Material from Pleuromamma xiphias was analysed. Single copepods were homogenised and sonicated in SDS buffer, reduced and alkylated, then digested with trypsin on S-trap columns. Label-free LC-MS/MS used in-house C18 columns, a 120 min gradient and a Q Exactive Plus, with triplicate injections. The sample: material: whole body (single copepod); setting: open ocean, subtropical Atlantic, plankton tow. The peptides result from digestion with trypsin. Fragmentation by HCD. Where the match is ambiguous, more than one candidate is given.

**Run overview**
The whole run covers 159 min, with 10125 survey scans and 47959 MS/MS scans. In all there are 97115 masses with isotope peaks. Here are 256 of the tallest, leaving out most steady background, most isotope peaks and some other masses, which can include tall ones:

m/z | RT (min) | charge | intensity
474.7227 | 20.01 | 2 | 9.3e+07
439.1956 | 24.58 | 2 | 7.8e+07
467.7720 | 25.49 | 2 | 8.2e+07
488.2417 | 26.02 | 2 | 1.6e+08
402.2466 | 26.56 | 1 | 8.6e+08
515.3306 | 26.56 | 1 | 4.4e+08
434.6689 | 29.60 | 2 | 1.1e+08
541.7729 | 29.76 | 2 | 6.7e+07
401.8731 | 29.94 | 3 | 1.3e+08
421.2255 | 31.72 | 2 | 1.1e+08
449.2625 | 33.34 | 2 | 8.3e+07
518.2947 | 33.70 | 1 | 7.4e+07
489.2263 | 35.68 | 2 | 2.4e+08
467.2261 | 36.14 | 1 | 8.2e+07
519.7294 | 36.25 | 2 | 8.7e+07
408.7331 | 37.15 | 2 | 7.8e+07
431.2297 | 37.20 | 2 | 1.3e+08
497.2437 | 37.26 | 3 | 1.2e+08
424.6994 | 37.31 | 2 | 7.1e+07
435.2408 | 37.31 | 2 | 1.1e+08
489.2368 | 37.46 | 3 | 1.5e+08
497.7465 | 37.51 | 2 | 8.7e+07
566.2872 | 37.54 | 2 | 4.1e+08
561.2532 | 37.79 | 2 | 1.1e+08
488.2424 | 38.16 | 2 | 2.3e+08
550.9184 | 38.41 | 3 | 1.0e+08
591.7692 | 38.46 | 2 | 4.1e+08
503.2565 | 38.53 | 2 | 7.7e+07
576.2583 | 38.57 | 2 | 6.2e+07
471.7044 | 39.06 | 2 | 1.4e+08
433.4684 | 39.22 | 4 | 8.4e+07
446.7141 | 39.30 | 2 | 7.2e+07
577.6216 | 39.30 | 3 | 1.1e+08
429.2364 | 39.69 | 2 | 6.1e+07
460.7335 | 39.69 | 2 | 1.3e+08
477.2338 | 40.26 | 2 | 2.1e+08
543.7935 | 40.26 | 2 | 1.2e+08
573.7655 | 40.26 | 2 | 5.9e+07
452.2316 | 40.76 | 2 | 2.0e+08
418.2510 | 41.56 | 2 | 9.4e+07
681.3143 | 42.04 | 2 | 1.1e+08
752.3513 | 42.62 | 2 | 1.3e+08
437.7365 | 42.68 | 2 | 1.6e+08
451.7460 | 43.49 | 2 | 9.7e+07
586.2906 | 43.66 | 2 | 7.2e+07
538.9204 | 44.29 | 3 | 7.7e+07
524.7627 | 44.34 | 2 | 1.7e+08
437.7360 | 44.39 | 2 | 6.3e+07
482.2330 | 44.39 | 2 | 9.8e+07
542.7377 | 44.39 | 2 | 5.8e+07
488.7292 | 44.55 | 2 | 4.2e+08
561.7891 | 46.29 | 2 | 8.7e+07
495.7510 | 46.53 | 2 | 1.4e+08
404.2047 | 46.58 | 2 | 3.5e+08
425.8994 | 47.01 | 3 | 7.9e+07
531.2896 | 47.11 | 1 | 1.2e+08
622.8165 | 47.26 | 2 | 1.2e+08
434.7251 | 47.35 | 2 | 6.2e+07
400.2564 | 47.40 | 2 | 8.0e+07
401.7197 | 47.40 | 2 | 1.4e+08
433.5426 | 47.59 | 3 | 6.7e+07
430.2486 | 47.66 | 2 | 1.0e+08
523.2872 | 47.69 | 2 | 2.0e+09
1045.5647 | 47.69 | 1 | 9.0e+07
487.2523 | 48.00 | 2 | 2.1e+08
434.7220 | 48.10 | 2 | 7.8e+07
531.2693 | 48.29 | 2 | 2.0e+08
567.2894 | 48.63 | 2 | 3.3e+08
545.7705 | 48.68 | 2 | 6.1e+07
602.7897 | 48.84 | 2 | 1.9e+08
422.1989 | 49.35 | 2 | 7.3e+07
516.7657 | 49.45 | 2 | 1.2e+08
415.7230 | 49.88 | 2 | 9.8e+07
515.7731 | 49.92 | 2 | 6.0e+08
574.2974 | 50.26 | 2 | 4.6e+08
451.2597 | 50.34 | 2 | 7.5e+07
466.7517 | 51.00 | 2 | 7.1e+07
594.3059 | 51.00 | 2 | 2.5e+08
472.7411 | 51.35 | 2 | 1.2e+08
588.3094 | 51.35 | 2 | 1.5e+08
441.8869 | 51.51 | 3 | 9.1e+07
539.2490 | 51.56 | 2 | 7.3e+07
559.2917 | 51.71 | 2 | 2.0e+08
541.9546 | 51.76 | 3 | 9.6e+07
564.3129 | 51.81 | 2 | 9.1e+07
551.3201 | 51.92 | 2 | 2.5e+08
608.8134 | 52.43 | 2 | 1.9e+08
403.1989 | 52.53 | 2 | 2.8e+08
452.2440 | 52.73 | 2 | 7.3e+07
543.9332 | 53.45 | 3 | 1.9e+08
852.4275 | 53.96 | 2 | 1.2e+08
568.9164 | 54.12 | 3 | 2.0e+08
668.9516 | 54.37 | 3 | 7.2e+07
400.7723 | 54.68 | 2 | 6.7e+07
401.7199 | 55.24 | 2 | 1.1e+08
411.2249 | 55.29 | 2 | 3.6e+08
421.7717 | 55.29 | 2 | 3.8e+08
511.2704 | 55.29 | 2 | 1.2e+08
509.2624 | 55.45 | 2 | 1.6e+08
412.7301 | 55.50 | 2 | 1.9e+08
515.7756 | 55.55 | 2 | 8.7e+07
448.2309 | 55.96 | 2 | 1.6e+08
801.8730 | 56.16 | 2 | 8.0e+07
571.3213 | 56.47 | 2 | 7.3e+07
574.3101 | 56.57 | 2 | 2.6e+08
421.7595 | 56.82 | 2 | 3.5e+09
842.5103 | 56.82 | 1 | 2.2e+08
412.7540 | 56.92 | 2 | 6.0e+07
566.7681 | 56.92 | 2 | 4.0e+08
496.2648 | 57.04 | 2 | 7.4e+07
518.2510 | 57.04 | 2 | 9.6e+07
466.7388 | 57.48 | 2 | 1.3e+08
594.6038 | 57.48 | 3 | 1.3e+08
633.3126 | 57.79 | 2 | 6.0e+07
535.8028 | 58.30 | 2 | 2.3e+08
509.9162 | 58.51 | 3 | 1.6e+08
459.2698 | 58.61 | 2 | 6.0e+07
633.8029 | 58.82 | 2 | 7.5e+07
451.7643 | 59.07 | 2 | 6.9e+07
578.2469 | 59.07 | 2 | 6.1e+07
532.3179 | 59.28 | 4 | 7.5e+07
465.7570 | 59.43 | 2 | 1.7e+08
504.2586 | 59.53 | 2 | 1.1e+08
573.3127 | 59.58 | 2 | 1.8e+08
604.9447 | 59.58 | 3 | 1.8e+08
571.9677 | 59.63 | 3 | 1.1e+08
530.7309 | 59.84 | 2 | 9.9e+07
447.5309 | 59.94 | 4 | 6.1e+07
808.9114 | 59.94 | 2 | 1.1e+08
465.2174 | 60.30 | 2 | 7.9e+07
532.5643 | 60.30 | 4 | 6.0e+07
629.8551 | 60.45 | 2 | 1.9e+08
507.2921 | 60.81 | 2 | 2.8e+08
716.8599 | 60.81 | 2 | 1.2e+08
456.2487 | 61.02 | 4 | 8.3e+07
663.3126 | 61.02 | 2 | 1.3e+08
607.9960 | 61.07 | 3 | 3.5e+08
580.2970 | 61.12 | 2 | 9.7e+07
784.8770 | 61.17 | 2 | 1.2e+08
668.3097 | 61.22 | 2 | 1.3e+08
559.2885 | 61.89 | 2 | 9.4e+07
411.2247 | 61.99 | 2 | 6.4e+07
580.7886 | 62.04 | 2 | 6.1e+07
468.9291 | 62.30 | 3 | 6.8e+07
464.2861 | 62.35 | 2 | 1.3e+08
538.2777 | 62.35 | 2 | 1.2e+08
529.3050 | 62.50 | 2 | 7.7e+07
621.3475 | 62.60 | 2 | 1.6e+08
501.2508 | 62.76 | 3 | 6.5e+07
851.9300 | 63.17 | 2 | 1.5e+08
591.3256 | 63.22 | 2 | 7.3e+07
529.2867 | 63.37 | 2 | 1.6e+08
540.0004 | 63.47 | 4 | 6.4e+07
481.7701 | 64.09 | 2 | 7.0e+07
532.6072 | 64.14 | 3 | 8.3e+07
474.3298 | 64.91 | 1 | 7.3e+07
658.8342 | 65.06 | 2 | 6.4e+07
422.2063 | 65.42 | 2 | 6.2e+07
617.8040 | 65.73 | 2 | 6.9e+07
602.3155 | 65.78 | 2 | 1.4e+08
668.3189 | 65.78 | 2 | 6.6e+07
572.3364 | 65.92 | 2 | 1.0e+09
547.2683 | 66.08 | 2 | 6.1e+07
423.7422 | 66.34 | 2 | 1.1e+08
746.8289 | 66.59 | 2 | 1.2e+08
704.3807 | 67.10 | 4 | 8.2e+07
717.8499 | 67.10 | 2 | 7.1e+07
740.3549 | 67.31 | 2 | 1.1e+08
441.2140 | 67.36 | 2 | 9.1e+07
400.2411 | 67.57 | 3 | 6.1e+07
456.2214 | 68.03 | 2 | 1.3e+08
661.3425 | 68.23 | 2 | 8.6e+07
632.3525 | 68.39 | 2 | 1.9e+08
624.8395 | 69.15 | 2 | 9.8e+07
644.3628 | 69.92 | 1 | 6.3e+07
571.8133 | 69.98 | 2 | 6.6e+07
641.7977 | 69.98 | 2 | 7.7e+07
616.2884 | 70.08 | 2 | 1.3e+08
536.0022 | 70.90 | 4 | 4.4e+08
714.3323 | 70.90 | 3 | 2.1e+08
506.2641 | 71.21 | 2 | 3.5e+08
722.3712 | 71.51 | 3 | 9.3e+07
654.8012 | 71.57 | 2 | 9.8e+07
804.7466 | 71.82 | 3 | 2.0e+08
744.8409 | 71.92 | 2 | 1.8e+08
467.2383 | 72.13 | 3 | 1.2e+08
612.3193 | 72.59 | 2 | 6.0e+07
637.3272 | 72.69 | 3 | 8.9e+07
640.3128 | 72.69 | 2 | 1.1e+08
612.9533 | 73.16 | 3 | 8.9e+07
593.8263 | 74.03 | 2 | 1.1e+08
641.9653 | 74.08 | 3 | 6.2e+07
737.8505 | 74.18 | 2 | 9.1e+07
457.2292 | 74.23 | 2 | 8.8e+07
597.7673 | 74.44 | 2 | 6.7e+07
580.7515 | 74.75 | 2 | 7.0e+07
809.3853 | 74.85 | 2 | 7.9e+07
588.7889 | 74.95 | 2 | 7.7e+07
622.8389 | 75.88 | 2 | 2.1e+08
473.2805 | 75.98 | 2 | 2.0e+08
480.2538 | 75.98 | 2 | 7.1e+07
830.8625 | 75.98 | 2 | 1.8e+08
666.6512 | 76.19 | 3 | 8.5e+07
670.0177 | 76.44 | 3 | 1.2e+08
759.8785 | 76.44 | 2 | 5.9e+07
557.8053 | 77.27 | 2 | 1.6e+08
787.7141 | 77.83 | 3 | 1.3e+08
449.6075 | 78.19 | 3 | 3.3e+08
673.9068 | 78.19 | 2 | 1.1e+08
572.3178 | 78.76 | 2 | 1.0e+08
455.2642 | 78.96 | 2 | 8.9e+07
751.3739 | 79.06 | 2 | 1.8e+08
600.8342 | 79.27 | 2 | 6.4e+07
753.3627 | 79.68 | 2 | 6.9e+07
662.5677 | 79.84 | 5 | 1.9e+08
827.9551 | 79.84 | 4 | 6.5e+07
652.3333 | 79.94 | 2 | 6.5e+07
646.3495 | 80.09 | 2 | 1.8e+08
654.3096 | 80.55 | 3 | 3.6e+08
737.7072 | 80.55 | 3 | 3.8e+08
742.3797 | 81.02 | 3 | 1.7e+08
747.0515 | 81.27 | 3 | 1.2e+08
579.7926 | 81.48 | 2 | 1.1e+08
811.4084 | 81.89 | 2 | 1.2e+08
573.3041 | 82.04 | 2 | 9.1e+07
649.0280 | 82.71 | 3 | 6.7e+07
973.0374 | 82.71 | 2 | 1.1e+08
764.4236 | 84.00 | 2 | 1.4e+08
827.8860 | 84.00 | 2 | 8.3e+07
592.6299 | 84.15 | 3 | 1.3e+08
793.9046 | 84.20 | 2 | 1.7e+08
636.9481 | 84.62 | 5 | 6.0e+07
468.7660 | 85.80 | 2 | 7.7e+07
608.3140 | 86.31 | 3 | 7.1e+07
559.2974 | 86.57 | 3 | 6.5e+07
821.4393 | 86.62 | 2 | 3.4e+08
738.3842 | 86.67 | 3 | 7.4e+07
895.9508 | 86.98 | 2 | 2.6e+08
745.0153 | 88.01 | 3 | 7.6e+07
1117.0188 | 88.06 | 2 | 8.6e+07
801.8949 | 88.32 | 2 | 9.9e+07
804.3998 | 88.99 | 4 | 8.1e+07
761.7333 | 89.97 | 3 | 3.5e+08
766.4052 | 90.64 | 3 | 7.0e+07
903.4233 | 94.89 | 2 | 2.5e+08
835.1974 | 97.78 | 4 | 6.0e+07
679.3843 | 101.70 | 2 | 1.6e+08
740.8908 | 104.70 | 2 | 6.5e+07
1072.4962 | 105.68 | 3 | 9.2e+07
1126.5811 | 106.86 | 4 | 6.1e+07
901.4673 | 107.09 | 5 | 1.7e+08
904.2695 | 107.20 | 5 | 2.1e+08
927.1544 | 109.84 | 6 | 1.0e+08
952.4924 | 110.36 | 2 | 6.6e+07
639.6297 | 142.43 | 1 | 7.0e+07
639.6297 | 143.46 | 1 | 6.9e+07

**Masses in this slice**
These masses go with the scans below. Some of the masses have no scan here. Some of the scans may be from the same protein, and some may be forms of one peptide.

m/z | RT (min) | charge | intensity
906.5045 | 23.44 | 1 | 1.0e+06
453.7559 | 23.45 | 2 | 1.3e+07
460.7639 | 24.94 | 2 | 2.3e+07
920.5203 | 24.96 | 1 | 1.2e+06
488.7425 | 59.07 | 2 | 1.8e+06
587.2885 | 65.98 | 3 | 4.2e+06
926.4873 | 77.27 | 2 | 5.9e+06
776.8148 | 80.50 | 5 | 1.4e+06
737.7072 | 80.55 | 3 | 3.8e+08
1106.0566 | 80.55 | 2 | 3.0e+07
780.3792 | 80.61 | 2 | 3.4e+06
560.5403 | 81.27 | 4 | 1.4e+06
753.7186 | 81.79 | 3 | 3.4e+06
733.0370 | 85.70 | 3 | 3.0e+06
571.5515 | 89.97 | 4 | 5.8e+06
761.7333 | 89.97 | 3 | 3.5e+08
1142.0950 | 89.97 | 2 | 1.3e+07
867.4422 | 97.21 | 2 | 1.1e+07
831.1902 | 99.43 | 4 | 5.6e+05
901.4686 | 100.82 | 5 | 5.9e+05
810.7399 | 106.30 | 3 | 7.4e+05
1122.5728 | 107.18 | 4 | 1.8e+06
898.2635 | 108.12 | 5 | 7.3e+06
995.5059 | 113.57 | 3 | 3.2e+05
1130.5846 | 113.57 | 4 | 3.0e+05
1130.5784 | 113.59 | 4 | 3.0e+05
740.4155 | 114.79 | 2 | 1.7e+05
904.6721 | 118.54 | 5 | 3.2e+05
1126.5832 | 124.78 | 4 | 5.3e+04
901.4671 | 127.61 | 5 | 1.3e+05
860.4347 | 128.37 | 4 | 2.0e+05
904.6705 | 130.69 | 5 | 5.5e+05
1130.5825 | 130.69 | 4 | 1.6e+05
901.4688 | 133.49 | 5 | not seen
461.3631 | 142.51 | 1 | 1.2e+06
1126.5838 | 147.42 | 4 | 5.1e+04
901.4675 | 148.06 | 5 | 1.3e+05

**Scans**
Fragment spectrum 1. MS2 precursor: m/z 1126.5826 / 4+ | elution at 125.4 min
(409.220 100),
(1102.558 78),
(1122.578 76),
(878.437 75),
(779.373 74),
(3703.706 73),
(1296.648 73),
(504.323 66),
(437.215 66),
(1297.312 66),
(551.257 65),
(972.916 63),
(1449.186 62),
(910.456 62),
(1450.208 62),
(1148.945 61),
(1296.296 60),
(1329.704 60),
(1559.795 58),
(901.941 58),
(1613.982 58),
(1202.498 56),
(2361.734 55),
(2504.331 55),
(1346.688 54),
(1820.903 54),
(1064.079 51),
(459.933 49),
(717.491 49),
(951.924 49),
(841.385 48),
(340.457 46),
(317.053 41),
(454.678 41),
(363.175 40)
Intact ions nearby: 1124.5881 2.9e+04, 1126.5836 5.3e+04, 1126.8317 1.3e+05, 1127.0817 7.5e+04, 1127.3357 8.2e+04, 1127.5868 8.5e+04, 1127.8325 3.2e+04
Assignments:
| m/z | ion |
|---|---|
| 409.220 | a4 |
| 437.215 | b4 |
| 504.323 | y4 |
| 551.257 | b5 |
| 779.373 | b7 |
| 878.437 | b8 |
| 1102.558 | b10-H2O |
| 1296.296 | b35^3 |
| 1346.688 | y12 |
| 1820.903 | b33-NH3^2 |
Interpretation: LGEHNIDVLEGNE[+14.0157]QFINAAK[+14.0157]IITHPNFNGNTLDNDIMLIK
Estimated probability: 10%
Close rivals: LGEHNIDVLE[+14.0157]GNE[+14.0157]QFINAAKIITHPNFNGNTLDNDIMLIK 10%; LGEHNIDVLE[+14.0157]GNEQFINAAK[+14.0157]IITHPNFNGNTLDNDIMLIK 10%

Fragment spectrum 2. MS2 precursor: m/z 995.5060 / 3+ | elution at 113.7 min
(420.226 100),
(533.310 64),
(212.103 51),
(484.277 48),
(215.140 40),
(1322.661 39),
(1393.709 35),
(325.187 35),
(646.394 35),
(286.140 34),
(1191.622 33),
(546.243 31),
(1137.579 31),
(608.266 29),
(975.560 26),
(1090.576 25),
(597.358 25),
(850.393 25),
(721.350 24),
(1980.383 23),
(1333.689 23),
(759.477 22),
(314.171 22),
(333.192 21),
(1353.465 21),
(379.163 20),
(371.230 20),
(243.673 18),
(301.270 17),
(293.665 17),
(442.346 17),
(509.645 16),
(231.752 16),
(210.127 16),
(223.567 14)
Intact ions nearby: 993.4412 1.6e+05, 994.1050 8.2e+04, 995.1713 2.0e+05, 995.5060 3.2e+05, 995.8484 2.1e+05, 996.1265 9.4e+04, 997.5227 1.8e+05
Assignments: none
Interpretation: unidentified

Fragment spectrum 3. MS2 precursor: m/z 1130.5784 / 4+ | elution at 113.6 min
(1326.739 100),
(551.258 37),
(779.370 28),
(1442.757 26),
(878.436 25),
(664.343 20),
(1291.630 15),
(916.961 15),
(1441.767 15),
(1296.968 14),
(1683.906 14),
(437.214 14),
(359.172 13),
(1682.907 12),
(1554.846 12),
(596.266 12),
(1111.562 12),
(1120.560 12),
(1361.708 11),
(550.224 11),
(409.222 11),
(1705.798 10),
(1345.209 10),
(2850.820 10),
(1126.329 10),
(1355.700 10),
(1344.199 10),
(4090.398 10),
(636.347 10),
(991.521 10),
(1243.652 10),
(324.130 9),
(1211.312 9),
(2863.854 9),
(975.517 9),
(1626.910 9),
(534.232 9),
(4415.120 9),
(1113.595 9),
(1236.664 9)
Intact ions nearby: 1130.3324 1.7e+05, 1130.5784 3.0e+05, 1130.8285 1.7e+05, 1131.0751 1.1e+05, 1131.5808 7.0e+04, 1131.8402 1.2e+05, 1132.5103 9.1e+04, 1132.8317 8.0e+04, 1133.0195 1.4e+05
Assignments: none
Interpretation: not identified

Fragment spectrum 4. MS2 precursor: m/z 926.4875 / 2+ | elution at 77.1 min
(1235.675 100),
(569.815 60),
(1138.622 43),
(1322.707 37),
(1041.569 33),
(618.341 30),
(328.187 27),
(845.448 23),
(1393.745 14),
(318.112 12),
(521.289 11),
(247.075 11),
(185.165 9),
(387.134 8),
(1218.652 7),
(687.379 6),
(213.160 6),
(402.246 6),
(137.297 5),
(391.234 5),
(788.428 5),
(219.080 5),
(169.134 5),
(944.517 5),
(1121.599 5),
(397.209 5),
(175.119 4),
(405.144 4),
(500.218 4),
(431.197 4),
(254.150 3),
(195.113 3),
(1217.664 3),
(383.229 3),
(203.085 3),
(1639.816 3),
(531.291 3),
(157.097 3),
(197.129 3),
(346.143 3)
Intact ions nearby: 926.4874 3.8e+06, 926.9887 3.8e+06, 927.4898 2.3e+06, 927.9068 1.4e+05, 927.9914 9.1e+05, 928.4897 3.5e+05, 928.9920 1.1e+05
Assignments: none
Interpretation: no reliable match

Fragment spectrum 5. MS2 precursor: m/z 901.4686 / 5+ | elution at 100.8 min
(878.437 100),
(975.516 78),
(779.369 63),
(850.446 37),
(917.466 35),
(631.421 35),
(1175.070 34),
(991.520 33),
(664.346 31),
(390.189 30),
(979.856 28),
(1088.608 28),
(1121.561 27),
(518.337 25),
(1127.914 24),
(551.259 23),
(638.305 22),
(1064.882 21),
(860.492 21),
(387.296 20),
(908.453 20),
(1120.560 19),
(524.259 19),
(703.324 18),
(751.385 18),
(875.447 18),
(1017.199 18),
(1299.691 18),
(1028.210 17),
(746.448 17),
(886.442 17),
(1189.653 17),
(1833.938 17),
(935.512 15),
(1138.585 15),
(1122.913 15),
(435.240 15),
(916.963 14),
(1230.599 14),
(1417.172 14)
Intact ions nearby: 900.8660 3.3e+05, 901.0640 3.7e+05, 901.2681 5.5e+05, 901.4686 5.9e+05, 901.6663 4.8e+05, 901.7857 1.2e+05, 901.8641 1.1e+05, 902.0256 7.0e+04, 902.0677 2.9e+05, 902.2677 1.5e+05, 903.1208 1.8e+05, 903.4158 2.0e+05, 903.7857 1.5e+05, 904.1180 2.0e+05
Assignments: none
Interpretation: no peptide assigned

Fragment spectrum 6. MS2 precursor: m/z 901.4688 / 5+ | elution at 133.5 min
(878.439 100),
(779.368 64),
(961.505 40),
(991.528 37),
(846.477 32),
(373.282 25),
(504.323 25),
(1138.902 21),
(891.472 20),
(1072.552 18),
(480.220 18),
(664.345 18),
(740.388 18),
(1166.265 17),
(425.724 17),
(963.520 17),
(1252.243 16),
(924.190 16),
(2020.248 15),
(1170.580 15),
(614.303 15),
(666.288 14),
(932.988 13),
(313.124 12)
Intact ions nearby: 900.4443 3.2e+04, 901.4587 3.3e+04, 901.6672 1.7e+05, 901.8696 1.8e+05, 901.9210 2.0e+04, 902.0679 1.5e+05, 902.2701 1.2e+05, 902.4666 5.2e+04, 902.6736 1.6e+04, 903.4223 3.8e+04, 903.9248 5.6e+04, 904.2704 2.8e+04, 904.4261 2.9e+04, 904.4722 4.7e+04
Assignments:
| m/z | ion |
|---|---|
| 373.282 | y3 |
| 480.220 | int(HNID) |
| 504.323 | y4 |
| 664.345 | b6 |
| 779.368 | b7 |
| 846.477 | y7 |
| 878.439 | b8 |
| 961.505 | y8 |
| 991.528 | b9 |
Interpretation: LGEHNIDVLE[+14.0157]GNE[+14.0157]QFINAAKIITHPNFNGNTLDNDIMLIK
Estimated probability: 10%
Close rivals: LGEHNIDVLE[+14.0157]GNEQFINAAK[+14.0157]IITHPNFNGNTLDNDIMLIK 10%; LGEHNIDVLEGNE[+14.0157]QFINAAK[+14.0157]IITHPNFNGNTLDNDIMLIK 10%

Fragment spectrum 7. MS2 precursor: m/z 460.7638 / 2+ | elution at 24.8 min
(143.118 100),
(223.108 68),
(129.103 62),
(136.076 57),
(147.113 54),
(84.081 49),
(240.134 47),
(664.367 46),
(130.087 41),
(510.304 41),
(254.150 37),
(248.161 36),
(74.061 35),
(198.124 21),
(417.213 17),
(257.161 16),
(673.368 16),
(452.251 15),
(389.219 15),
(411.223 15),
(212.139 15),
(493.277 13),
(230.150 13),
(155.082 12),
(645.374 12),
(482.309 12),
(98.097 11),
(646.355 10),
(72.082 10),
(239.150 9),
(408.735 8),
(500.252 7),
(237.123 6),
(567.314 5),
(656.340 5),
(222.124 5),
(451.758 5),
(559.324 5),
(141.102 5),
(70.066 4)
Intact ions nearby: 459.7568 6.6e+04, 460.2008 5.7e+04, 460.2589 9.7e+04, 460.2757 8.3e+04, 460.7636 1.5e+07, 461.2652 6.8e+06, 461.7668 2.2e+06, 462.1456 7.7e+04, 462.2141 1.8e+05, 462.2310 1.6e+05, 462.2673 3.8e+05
Assignments:
| m/z | ion |
|---|---|
| 70.066 | immonium P |
| 72.082 | immonium V |
| 74.061 | immonium T |
| 84.081 | immonium K-NH3 |
| 129.103 | y1-H2O |
| 130.087 | y1-NH3 |
| 136.076 | immonium Y |
| 147.113 | y1 |
| 155.082 | int(PG) |
| 230.150 | y2-H2O |
| 239.150 | b2-H2O |
| 240.134 | b2-NH3 |
| 248.161 | y2 |
| 254.150 | int(PGV) |
| 257.161 | b2 |
| 411.223 | y3 |
| 417.213 | int(PGVY) |
| 451.758 | parent-H2O^2 |
| 452.251 | parent-NH3^2 |
| 482.309 | a5 |
| 493.277 | b5-NH3 |
| 510.304 | b5 |
| 567.314 | y5 |
| 645.374 | a6 |
| 646.355 | y6-H2O |
| 656.340 | b6-NH3 |
| 664.367 | y6 |
| 673.368 | b6 |
Interpretation: NK[+14.0157]PGVYTK
Estimated probability: 90%
Close rivals: none

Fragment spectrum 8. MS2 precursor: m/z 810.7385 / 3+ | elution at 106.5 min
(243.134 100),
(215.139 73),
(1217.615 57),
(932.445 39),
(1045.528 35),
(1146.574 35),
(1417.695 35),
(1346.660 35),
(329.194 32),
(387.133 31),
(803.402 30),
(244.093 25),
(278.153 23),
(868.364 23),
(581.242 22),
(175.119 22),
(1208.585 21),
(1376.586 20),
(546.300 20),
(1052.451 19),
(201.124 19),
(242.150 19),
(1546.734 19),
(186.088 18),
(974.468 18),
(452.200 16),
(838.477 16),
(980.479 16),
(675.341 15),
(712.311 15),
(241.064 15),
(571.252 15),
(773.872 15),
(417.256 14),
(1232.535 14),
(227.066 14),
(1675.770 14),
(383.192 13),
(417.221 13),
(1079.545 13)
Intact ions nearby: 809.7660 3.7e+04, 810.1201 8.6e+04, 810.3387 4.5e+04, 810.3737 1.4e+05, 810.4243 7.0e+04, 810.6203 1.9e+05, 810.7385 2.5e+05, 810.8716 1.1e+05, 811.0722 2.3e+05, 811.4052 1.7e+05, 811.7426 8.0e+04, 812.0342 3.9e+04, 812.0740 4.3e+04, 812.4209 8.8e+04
Assignments: none
Interpretation: no peptide assigned

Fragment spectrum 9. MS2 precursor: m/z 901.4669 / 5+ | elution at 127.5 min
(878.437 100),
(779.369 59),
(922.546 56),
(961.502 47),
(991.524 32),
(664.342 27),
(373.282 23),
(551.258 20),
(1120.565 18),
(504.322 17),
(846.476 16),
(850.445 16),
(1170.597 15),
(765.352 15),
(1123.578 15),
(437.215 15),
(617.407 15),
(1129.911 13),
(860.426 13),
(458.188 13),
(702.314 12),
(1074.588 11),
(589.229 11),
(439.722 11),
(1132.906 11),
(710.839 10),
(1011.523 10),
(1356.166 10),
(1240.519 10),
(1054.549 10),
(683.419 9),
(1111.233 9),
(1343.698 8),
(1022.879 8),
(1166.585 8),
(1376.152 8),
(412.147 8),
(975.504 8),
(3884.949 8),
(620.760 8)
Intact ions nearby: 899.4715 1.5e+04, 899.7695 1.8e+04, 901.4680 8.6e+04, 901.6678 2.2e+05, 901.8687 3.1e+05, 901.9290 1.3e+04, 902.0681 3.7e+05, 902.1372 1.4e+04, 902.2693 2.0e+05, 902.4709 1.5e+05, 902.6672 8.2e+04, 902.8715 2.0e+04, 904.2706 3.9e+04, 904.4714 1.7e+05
Assignments: none
Interpretation: not identified

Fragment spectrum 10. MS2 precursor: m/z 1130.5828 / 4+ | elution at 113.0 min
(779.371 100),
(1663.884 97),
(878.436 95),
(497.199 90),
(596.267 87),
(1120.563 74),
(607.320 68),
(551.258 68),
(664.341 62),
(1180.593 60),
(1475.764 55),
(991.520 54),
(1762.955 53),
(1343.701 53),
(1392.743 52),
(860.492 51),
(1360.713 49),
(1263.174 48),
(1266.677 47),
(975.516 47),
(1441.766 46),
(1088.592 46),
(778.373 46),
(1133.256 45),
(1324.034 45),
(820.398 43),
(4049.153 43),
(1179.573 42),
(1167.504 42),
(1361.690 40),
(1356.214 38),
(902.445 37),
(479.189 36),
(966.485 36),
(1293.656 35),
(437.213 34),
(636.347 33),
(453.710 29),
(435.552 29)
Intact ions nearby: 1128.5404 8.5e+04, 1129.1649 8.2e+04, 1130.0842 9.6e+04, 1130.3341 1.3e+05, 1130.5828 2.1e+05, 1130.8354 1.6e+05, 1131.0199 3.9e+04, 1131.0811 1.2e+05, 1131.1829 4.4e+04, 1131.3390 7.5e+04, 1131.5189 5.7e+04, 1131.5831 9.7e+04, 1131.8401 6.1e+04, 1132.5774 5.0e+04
Assignments: none
Interpretation: none found

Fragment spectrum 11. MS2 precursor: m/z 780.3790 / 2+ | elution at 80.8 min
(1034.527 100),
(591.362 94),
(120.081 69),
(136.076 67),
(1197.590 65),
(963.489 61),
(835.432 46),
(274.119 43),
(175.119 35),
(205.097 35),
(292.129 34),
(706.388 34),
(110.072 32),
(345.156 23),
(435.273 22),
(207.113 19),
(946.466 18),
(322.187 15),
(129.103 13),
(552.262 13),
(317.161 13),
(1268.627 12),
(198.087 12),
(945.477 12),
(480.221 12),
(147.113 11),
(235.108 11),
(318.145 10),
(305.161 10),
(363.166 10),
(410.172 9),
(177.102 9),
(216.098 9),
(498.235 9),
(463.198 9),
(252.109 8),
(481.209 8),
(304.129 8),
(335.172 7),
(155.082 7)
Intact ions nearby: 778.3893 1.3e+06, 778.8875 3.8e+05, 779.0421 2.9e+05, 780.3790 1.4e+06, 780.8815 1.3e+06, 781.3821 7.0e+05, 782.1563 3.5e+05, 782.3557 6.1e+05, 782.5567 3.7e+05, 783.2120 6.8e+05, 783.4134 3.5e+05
Assignments: none
Interpretation: no confident match

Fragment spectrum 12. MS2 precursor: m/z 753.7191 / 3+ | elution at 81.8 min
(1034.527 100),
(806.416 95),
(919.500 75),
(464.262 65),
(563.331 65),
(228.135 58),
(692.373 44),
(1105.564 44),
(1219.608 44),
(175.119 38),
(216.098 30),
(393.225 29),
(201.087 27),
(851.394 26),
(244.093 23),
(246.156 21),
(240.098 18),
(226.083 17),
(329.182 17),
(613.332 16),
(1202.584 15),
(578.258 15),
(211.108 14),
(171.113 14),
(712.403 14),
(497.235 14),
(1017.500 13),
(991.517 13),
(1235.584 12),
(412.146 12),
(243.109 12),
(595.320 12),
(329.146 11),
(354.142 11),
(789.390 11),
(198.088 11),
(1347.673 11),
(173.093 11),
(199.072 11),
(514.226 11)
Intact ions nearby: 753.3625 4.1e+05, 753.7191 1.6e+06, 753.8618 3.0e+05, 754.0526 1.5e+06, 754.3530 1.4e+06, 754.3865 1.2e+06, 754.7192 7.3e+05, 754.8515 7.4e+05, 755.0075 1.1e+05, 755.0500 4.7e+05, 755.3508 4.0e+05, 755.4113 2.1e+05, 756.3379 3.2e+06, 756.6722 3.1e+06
Assignments: none
Interpretation: unknown

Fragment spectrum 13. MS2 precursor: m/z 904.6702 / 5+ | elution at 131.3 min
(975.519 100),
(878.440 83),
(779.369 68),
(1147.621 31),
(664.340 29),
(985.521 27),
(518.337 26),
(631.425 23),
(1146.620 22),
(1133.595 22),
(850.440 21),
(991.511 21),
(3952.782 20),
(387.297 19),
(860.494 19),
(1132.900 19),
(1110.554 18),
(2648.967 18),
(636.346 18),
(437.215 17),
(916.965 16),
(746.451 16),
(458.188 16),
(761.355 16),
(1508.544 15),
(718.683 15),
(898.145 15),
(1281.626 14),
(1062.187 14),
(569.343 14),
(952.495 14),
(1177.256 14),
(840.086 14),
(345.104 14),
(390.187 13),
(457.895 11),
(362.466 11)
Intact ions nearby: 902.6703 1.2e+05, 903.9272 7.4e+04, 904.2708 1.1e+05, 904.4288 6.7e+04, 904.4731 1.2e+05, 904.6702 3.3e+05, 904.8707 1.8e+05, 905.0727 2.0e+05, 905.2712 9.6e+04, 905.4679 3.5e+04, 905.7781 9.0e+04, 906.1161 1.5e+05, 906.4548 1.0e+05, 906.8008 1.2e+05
Assignments: none
Interpretation: none found

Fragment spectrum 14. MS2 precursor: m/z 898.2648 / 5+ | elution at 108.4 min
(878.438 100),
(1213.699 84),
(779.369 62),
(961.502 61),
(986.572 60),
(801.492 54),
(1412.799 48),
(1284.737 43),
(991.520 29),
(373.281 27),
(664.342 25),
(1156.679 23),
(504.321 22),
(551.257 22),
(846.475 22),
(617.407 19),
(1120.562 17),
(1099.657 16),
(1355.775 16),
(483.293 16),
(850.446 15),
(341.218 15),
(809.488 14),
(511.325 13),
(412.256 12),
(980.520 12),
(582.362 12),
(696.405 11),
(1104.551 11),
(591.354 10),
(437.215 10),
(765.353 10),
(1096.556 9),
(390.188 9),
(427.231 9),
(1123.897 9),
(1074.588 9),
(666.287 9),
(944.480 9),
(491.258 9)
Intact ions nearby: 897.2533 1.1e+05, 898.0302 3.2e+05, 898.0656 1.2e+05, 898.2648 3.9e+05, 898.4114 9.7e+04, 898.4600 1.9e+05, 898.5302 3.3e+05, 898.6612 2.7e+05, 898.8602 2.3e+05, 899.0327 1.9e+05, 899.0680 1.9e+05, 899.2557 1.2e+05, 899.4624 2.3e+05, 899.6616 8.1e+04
Assignments:
| m/z | ion |
|---|---|
| 390.188 | b7^2 |
| 437.215 | b4 |
| 551.257 | b5 |
| 664.342 | b6 |
| 779.369 | b7 |
| 850.446 | a8 |
| 878.438 | b8 |
| 991.520 | b9 |
| 1120.562 | b10 |
Interpretation: LGEHNIDVLEGNEQFINAAK[+6.0201]IITHPNFNGNTLDNDIMLIK[+6.0201]
Estimated probability: 60%
Close rivals: none

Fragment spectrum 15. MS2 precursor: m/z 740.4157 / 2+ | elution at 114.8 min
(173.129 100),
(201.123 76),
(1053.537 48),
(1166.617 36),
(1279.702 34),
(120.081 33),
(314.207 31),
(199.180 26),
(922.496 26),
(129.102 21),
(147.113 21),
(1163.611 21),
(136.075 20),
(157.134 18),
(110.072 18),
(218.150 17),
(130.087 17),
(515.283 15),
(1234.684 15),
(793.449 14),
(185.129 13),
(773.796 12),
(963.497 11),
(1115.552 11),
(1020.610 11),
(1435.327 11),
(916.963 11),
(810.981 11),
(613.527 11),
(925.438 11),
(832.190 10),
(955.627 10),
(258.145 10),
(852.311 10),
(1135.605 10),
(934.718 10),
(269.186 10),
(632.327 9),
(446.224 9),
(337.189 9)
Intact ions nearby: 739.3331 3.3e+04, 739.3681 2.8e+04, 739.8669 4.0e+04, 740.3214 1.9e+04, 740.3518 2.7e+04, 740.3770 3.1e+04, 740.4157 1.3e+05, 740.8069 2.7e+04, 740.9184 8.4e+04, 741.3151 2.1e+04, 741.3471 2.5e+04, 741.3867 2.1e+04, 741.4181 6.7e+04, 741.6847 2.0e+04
Assignments: none
Interpretation: none found

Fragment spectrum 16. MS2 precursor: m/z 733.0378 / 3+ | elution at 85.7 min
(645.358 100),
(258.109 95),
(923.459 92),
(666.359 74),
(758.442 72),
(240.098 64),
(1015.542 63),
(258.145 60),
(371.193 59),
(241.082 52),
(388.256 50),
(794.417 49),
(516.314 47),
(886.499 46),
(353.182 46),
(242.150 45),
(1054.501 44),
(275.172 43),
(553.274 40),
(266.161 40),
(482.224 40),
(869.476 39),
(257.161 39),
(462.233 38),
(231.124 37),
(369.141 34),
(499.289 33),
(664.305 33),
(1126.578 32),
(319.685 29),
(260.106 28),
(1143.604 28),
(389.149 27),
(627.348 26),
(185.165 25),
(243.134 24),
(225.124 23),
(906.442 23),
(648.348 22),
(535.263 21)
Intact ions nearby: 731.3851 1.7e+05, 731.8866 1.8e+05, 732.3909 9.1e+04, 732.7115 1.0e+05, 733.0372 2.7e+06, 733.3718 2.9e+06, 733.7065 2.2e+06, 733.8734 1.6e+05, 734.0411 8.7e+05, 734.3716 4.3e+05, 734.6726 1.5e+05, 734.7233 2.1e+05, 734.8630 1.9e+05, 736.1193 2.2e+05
Assignments: none
Interpretation: unknown

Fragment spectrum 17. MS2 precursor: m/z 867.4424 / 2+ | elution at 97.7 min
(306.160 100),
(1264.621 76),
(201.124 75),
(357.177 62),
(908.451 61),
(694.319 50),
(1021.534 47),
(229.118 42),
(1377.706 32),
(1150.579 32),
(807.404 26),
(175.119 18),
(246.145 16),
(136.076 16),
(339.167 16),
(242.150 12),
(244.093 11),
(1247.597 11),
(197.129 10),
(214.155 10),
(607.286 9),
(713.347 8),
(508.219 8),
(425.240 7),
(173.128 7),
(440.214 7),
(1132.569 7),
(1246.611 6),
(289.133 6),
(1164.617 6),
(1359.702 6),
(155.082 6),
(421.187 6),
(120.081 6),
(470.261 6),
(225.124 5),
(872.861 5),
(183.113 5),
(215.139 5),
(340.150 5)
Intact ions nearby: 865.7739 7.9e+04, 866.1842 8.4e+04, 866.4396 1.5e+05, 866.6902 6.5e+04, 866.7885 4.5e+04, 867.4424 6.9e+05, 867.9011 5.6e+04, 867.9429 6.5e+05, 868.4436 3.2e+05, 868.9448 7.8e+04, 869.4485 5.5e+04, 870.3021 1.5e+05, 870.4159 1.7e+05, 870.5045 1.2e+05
Assignments: none
Interpretation: unknown

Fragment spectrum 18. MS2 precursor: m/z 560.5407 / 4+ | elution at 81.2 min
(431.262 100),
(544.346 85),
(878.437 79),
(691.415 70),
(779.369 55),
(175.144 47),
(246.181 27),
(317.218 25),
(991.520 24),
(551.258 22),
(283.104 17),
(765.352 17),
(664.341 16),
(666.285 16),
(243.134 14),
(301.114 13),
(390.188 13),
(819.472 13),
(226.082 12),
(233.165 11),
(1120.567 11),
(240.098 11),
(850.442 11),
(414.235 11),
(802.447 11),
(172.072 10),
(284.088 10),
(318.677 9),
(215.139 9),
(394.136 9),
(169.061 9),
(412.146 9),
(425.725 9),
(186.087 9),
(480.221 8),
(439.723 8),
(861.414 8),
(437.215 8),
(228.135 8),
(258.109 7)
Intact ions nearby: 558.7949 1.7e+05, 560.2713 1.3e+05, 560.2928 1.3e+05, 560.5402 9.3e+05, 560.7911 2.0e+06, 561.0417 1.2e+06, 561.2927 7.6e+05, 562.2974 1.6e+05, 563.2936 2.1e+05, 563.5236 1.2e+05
Assignments:
| m/z | ion |
|---|---|
| 390.188 | b7^2 |
| 437.215 | b4 |
| 439.723 | b8^2 |
| 480.221 | int(HNID) |
| 551.258 | b5 |
| 664.341 | b6 |
| 779.369 | b7 |
| 850.442 | a8 |
| 861.414 | b8-NH3 |
| 878.437 | b8 |
| 991.520 | b9 |
Interpretation: LGEHNIDVLE[+14.0157]GNE[+14.0157]QFINAAK
Estimated probability: 15%
Close rivals: LGEHNIDVLEGNE[+14.0157]QFINAAK[+14.0157] 10%

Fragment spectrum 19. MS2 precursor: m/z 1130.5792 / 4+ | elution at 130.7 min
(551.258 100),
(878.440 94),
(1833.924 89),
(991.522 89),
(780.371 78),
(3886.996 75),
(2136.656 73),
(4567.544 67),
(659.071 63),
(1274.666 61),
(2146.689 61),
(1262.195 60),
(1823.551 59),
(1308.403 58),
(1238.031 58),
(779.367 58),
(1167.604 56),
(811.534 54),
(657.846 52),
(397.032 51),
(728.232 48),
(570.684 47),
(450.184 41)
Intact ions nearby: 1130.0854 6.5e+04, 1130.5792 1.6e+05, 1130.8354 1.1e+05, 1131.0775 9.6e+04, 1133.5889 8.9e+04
Assignments: none
Interpretation: unassigned

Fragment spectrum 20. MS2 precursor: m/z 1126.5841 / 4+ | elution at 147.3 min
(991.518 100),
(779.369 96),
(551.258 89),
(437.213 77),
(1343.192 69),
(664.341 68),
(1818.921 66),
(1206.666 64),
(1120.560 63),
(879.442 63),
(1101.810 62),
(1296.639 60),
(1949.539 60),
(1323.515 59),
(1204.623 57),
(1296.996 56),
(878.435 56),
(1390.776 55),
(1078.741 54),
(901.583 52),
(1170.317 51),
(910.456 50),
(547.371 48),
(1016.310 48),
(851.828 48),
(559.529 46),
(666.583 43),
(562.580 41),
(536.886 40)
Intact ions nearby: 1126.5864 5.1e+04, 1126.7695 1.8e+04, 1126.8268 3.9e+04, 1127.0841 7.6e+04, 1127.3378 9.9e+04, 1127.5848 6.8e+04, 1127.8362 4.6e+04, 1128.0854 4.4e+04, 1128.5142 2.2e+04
Assignments: none
Interpretation: none found

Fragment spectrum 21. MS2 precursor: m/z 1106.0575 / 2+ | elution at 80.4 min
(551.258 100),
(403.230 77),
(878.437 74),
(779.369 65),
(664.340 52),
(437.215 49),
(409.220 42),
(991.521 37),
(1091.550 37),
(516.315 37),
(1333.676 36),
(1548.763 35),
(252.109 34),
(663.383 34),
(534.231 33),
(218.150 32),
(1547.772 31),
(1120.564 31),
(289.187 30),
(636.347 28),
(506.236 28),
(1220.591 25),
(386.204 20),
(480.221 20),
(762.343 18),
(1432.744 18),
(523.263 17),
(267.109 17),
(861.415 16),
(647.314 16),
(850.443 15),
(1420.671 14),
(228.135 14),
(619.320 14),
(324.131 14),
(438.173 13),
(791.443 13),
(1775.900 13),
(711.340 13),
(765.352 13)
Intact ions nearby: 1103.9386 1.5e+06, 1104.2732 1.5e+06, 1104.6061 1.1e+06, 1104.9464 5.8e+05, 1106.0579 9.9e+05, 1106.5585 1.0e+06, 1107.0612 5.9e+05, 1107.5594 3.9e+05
Assignments:
| m/z | ion |
|---|---|
| 218.150 | y2 |
| 228.135 | int(NI) |
| 252.109 | int(HN) |
| 267.109 | int(EH) |
| 289.187 | y3 |
| 324.131 | int(GEH) |
| 386.204 | y4-NH3 |
| 403.230 | y4 |
| 409.220 | a4 |
| 437.215 | b4 |
| 438.173 | int(GEHN) |
| 480.221 | int(HNID) |
| 516.315 | y5 |
| 523.263 | a5 |
| 534.231 | b5-NH3 |
| 551.258 | b5 |
| 636.347 | a6 |
| 647.314 | b6-NH3 |
| 663.383 | y6 |
| 664.340 | b6 |
| 762.343 | b7-NH3 |
| 779.369 | b7 |
| 791.443 | y7 |
| 850.443 | a8 |
| 861.415 | b8-NH3 |
| 878.437 | b8 |
| 991.521 | b9 |
| 1091.550 | y10 |
| 1120.564 | b10 |
| 1220.591 | y11 |
| 1333.676 | y12 |
| 1420.671 | b13 |
| 1432.744 | y13 |
| 1547.772 | y14 |
| 1548.763 | y14+i |
Interpretation: LGEHNIDVLEGNEQFINAAK
Estimated probability: 99%
Close rivals: none

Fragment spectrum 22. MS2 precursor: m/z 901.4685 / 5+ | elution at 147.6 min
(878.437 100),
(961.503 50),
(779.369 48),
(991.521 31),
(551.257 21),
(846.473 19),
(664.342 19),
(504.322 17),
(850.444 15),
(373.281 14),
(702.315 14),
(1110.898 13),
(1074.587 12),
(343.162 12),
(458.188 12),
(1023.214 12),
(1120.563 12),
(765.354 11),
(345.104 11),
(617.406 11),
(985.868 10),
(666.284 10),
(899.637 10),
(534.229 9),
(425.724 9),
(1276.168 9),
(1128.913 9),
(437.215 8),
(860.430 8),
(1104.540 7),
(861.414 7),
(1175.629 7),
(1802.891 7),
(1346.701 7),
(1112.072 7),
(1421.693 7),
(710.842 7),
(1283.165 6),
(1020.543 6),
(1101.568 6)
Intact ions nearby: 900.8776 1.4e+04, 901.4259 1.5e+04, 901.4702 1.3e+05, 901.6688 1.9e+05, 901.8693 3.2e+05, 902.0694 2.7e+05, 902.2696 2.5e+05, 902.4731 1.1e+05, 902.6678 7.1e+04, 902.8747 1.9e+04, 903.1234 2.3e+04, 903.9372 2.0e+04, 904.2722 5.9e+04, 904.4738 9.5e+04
Assignments: none
Interpretation: no confident match

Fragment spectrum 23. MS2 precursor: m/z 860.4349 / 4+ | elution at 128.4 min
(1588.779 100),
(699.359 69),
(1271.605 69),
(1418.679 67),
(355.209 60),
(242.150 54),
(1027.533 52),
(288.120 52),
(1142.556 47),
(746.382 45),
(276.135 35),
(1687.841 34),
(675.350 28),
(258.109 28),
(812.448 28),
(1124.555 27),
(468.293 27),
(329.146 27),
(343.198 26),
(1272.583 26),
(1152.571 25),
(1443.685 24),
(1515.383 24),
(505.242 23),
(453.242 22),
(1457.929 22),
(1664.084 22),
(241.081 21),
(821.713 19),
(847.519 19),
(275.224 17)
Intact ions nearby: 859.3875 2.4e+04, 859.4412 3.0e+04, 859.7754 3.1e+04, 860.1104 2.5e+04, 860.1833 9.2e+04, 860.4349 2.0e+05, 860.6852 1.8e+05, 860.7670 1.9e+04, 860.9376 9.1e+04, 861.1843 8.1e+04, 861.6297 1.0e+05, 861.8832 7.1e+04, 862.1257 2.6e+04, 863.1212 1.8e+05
Assignments:
| m/z | ion |
|---|---|
| 343.198 | a3 |
| 699.359 | b6 |
| 1027.533 | y9 |
| 1124.555 | y10-H2O |
| 1142.556 | y10 |
| 1271.605 | b23-NH3^2 |
| 1418.679 | y26-NH3^2 |
| 1687.841 | y15-H2O |
Interpretation: ELQSQISDTSVVLSMDNSR[+6.0201]SLDM[+15.9949]DSIIAEVK[+6.0201]
Estimated probability: 55%
Close rivals: none

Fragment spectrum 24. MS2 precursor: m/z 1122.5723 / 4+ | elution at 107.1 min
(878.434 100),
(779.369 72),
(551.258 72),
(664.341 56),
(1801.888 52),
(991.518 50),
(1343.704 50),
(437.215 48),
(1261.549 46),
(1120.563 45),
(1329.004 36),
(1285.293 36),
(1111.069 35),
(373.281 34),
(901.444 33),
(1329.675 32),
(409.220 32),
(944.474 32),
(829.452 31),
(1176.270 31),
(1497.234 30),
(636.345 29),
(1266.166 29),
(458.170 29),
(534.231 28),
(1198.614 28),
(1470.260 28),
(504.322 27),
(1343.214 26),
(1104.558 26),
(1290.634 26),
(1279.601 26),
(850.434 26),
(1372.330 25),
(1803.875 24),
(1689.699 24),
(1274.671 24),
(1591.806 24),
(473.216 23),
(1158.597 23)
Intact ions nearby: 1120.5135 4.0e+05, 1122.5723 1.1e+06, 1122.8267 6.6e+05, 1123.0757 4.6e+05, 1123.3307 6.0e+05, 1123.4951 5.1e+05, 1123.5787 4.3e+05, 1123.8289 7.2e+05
Compared with scan 21, this peptide measures about 2276.16 Da heavier. Recurring here: that scan's b4, b5, b6, b7, b8, b9 and b10.
Assignments:
| m/z | ion |
|---|---|
| 409.220 | a4 |
| 437.215 | b4 |
| 473.216 | int(PNFN) |
| 534.231 | b5-NH3 |
| 551.258 | b5 |
| 636.345 | a6 |
| 664.341 | b6 |
| 779.369 | b7 |
| 878.434 | b8 |
| 991.518 | b9 |
| 1120.563 | b10 |
Interpretation: LGEHNIDVLEGNEQFINAAK[+6.0201]IITHPNFNGNTLDNDIMLIK[+6.0201]
Estimated probability: 60%
Close rivals: none

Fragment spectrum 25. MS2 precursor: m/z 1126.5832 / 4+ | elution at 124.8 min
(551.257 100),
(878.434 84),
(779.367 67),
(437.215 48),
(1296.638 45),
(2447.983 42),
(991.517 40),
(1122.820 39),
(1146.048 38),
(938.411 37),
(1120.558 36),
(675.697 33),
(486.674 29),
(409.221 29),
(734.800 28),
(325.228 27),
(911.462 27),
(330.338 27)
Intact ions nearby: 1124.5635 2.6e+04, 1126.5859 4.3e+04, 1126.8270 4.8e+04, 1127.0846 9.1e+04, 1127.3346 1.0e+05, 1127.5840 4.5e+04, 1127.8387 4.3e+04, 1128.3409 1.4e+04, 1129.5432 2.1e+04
Relative to scan 21, this peptide measures about 2292.20 Da heavier. Shared peaks include that scan's b4, b5, b7, b8, b9 and b10.
Assignments:
| m/z | ion |
|---|---|
| 409.221 | a4 |
| 437.215 | b4 |
| 551.257 | b5 |
| 779.367 | b7 |
| 878.434 | b8 |
| 991.517 | b9 |
| 1120.558 | b10 |
Interpretation: LGEHNIDVLEGNEQFINAAK[+6.0201]IITHPNFNGNTLDNDIM[+15.9949]LIK[+6.0201]
Estimated probability: 60%
Close rivals: none

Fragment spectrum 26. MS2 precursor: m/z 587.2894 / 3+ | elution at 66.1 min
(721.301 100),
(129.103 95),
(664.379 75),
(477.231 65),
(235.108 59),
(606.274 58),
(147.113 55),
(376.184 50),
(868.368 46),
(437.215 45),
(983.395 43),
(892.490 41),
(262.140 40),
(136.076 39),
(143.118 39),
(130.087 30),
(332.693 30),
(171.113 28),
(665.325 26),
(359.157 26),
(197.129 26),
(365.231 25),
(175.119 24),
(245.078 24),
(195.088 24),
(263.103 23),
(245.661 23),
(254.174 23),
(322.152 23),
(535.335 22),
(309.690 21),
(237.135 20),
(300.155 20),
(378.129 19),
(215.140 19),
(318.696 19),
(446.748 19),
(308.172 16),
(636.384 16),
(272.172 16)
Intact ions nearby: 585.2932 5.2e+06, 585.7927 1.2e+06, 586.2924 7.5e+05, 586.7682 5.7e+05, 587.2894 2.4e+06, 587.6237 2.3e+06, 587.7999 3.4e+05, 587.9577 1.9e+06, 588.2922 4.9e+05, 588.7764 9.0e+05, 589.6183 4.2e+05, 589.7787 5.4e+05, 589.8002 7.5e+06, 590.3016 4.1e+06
Assignments:
| m/z | ion |
|---|---|
| 136.076 | immonium Y |
Interpretation: NTDGSTDYGILQINSR[+6.0201]
Estimated probability: 45%
Close rivals: none

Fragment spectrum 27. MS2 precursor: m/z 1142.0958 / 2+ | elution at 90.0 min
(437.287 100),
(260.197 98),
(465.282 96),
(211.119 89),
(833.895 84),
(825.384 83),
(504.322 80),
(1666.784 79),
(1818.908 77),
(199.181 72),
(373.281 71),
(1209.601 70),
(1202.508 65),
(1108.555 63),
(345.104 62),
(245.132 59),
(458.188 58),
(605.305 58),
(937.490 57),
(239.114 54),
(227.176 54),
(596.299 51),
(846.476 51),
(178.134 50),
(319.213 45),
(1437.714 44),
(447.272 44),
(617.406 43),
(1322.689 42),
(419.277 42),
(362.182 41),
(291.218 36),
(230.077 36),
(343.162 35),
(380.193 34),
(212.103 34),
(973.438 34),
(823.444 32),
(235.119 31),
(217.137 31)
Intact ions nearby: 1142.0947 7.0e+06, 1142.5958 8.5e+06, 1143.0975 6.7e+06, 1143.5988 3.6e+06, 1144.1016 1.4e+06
Assignments:
| m/z | ion |
|---|---|
| 199.181 | a2 |
| 211.119 | int(TH-CO) |
| 212.103 | int(PN) |
| 217.137 | int(IM-CO) |
| 227.176 | b2 |
| 230.077 | int(DN) |
| 235.119 | int(HP) |
| 239.114 | int(TH) |
| 245.132 | int(IM) |
| 260.197 | y2 |
| 343.162 | int(LDN) |
| 345.104 | int(DND) |
| 373.281 | y3 |
| 437.287 | a4 |
| 447.272 | b4-H2O |
| 458.188 | int(LDND) |
| 465.282 | b4 |
| 504.322 | y4 |
| 596.299 | b11-H2O^2 |
| 605.305 | b11^2 |
| 617.406 | y5 |
| 823.444 | b7 |
| 825.384 | b15-NH3^2 |
| 833.895 | b15^2 |
| 846.476 | y7 |
| 937.490 | b8 |
| 1108.555 | b10 |
| 1209.601 | b11 |
| 1322.689 | b12 |
| 1437.714 | b13 |
| 1666.784 | b15 |
| 1818.908 | y16 |
Interpretation: IITHPNFNGNTLDNDIMLIK
Estimated probability: 99%
Close rivals: none

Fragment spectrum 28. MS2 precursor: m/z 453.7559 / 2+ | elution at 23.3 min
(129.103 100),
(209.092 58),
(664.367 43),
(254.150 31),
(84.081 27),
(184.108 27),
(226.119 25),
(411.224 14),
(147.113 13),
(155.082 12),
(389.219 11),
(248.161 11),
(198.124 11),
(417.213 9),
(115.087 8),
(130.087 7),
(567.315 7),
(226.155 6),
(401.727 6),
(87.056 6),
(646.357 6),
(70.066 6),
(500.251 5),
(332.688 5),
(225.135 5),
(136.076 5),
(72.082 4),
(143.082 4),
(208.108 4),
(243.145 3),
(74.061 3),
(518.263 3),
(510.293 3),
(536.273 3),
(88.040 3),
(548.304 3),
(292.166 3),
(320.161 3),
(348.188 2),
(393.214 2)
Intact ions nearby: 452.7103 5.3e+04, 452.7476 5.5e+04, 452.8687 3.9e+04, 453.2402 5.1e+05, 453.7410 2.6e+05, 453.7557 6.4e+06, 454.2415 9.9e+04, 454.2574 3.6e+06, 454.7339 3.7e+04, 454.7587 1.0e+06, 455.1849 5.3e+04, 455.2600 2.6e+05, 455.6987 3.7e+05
Compared with scan 7, this peptide measures about 14.02 Da lighter. Shared peaks include scan 7's y1, y2, y3, y5 and y6. Shifted by that mass: scan 7's b2 to 243.145.
Assignments:
| m/z | ion |
|---|---|
| 70.066 | immonium P |
| 72.082 | immonium V |
| 74.061 | immonium T |
| 84.081 | immonium K-NH3 |
| 87.056 | a1 |
| 129.103 | y1-H2O |
| 130.087 | y1-NH3 |
| 136.076 | immonium Y |
| 147.113 | y1 |
| 225.135 | b2-H2O |
| 226.119 | b2-NH3 |
| 243.145 | b2 |
| 248.161 | y2 |
| 254.150 | int(PGV) |
| 320.161 | int(GVY) |
| 332.688 | y6^2 |
| 393.214 | y3-H2O |
| 411.224 | y3 |
| 417.213 | int(PGVY) |
| 510.293 | y4 |
| 518.263 | int(PGVYT) |
| 567.315 | y5 |
| 646.357 | y6-H2O |
| 664.367 | y6 |
Interpretation: NKPGVYTK
Estimated probability: 99%
Close rivals: none

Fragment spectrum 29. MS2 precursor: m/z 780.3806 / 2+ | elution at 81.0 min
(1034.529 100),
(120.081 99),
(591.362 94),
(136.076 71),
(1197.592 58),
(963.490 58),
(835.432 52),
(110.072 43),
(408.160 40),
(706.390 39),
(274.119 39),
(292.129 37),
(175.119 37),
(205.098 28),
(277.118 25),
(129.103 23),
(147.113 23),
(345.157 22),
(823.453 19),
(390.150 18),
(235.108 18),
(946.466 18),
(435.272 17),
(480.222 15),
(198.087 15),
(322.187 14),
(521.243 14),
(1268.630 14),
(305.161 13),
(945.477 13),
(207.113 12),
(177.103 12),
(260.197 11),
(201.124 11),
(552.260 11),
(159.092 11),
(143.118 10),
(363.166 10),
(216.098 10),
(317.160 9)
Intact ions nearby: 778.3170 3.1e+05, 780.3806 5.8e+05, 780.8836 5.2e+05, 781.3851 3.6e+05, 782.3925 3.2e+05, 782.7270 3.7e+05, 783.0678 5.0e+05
Assignments: none
Interpretation: no confident match

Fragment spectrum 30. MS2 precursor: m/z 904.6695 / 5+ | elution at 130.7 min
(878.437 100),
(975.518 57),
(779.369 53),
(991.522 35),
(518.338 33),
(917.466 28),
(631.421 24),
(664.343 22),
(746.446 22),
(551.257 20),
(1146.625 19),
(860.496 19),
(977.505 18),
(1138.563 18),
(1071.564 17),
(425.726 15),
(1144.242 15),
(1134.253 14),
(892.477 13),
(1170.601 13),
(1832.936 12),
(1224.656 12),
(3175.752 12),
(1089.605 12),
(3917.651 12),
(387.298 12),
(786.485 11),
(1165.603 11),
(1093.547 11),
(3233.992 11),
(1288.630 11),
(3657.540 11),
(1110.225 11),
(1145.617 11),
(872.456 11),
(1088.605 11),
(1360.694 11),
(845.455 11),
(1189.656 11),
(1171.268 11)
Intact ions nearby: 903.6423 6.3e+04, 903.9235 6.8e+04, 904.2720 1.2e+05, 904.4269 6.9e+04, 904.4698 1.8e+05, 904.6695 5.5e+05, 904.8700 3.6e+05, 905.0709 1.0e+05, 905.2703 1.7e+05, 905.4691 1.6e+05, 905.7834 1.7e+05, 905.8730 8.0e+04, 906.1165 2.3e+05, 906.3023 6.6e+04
Assignments: none
Interpretation: unassigned

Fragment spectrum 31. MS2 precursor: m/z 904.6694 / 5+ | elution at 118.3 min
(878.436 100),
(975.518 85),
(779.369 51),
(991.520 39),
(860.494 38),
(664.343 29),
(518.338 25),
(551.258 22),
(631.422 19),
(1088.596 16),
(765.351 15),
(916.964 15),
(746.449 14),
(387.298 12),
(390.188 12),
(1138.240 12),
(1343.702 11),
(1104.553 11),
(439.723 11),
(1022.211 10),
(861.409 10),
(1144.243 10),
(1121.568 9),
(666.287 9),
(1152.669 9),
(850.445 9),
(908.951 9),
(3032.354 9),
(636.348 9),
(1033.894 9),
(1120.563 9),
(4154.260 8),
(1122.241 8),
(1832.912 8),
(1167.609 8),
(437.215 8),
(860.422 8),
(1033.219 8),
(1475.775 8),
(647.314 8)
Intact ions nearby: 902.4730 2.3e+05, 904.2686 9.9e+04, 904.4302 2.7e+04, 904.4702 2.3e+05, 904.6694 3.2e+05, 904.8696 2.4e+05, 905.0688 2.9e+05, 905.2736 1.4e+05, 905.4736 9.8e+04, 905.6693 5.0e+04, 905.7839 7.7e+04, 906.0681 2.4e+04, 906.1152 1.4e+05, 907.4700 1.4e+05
Assignments: none
Interpretation: not identified

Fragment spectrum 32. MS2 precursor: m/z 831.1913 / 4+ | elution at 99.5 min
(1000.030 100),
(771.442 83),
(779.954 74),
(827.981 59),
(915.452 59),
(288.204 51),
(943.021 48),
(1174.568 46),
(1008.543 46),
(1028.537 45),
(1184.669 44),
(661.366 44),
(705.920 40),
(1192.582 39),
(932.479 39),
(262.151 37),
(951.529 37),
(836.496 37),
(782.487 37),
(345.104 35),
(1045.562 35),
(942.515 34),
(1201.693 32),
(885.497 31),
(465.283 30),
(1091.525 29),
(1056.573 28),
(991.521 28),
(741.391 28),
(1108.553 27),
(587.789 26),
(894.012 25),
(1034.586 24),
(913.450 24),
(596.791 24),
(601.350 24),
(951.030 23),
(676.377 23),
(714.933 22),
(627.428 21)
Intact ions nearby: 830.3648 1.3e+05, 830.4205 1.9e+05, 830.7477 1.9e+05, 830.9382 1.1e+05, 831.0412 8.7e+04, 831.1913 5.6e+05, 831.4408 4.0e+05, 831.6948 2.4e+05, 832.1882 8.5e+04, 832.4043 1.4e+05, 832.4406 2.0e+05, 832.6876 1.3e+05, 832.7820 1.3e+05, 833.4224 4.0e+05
Assignments: none
Interpretation: unidentified

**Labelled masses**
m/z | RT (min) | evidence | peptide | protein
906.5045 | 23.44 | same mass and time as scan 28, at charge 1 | NKPGVYTK | Trypsin (P00761) of Sus scrofa, a contaminant
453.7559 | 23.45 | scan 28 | NKPGVYTK | Trypsin (P00761) of Sus scrofa, a contaminant
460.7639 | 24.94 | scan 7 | NK[+14.0157]PGVYTK | Trypsin (P00761) of Sus scrofa, a contaminant
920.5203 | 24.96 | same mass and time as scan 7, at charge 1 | NK[+14.0157]PGVYTK | Trypsin (P00761) of Sus scrofa, a contaminant
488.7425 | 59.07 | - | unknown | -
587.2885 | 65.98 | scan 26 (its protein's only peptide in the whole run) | NTDGSTDYGILQINSR[+6.0201] (only a guess) | LYZ of Gallus gallus, a contaminant, if the peptide is right (rests on one peptide)
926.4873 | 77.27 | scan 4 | unknown | -
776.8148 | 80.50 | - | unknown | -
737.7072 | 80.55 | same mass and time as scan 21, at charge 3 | LGEHNIDVLEGNEQFINAAK | Trypsin (P00761) of Sus scrofa, a contaminant
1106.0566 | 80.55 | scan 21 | LGEHNIDVLEGNEQFINAAK | Trypsin (P00761) of Sus scrofa, a contaminant
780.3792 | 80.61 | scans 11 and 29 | unknown | -
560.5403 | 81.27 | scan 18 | LGEHNIDVLE[+14.0157]GNE[+14.0157]QFINAAK (only a guess) | Trypsin (P00761) of Sus scrofa, a contaminant, if the peptide is right
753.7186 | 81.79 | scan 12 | unknown | -
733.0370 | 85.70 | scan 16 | unknown | -
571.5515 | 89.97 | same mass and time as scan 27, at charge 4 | IITHPNFNGNTLDNDIMLIK | Trypsin (P00761) of Sus scrofa, a contaminant
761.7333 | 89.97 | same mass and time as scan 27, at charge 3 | IITHPNFNGNTLDNDIMLIK | Trypsin (P00761) of Sus scrofa, a contaminant
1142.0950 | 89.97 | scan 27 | IITHPNFNGNTLDNDIMLIK | Trypsin (P00761) of Sus scrofa, a contaminant
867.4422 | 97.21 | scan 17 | unknown | -
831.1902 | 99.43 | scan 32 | unknown | -
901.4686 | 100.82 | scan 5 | unknown | -
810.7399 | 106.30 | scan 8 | unknown | -
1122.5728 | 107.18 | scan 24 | LGEHNIDVLEGNEQFINAAK[+6.0201]IITHPNFNGNTLDNDIMLIK[+6.0201] (uncertain) | Trypsin (P00761) of Sus scrofa, a contaminant, if the peptide is right
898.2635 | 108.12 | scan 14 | LGEHNIDVLEGNEQFINAAK[+6.0201]IITHPNFNGNTLDNDIMLIK[+6.0201] (uncertain) | Trypsin (P00761) of Sus scrofa, a contaminant, if the peptide is right
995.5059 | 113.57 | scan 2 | unknown | -
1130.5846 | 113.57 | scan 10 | unknown | -
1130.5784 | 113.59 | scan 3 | unknown | -
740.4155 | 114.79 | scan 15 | unknown | -
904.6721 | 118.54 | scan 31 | unknown | -
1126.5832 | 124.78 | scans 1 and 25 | LGEHNIDVLEGNEQFINAAK[+6.0201]IITHPNFNGNTLDNDIM[+15.9949]LIK[+6.0201] (uncertain) | Trypsin (P00761) of Sus scrofa, a contaminant, if the peptide is right
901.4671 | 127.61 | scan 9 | unknown | -
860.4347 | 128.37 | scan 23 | ELQSQISDTSVVLSMDNSR[+6.0201]SLDM[+15.9949]DSIIAEVK[+6.0201] (uncertain) | -
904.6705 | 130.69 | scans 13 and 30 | unknown | -
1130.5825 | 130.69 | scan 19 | unknown | -
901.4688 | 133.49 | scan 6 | LGEHNIDVLE[+14.0157]GNE[+14.0157]QFINAAKIITHPNFNGNTLDNDIMLIK (only a guess) | Trypsin (P00761) of Sus scrofa, a contaminant, if the peptide is right
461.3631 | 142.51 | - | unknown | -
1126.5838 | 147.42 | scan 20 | unknown | -
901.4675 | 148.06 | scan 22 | unknown | -

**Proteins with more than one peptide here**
- Scans 7, 21, 27 and 28: 3 peptides of Trypsin (P00761, Sus scrofa), a common contaminant. These scans cover residues 58-97 and 209-216 of its 231 residues. Scans 1, 6, 14, 18, 24 and 25 may belong here too.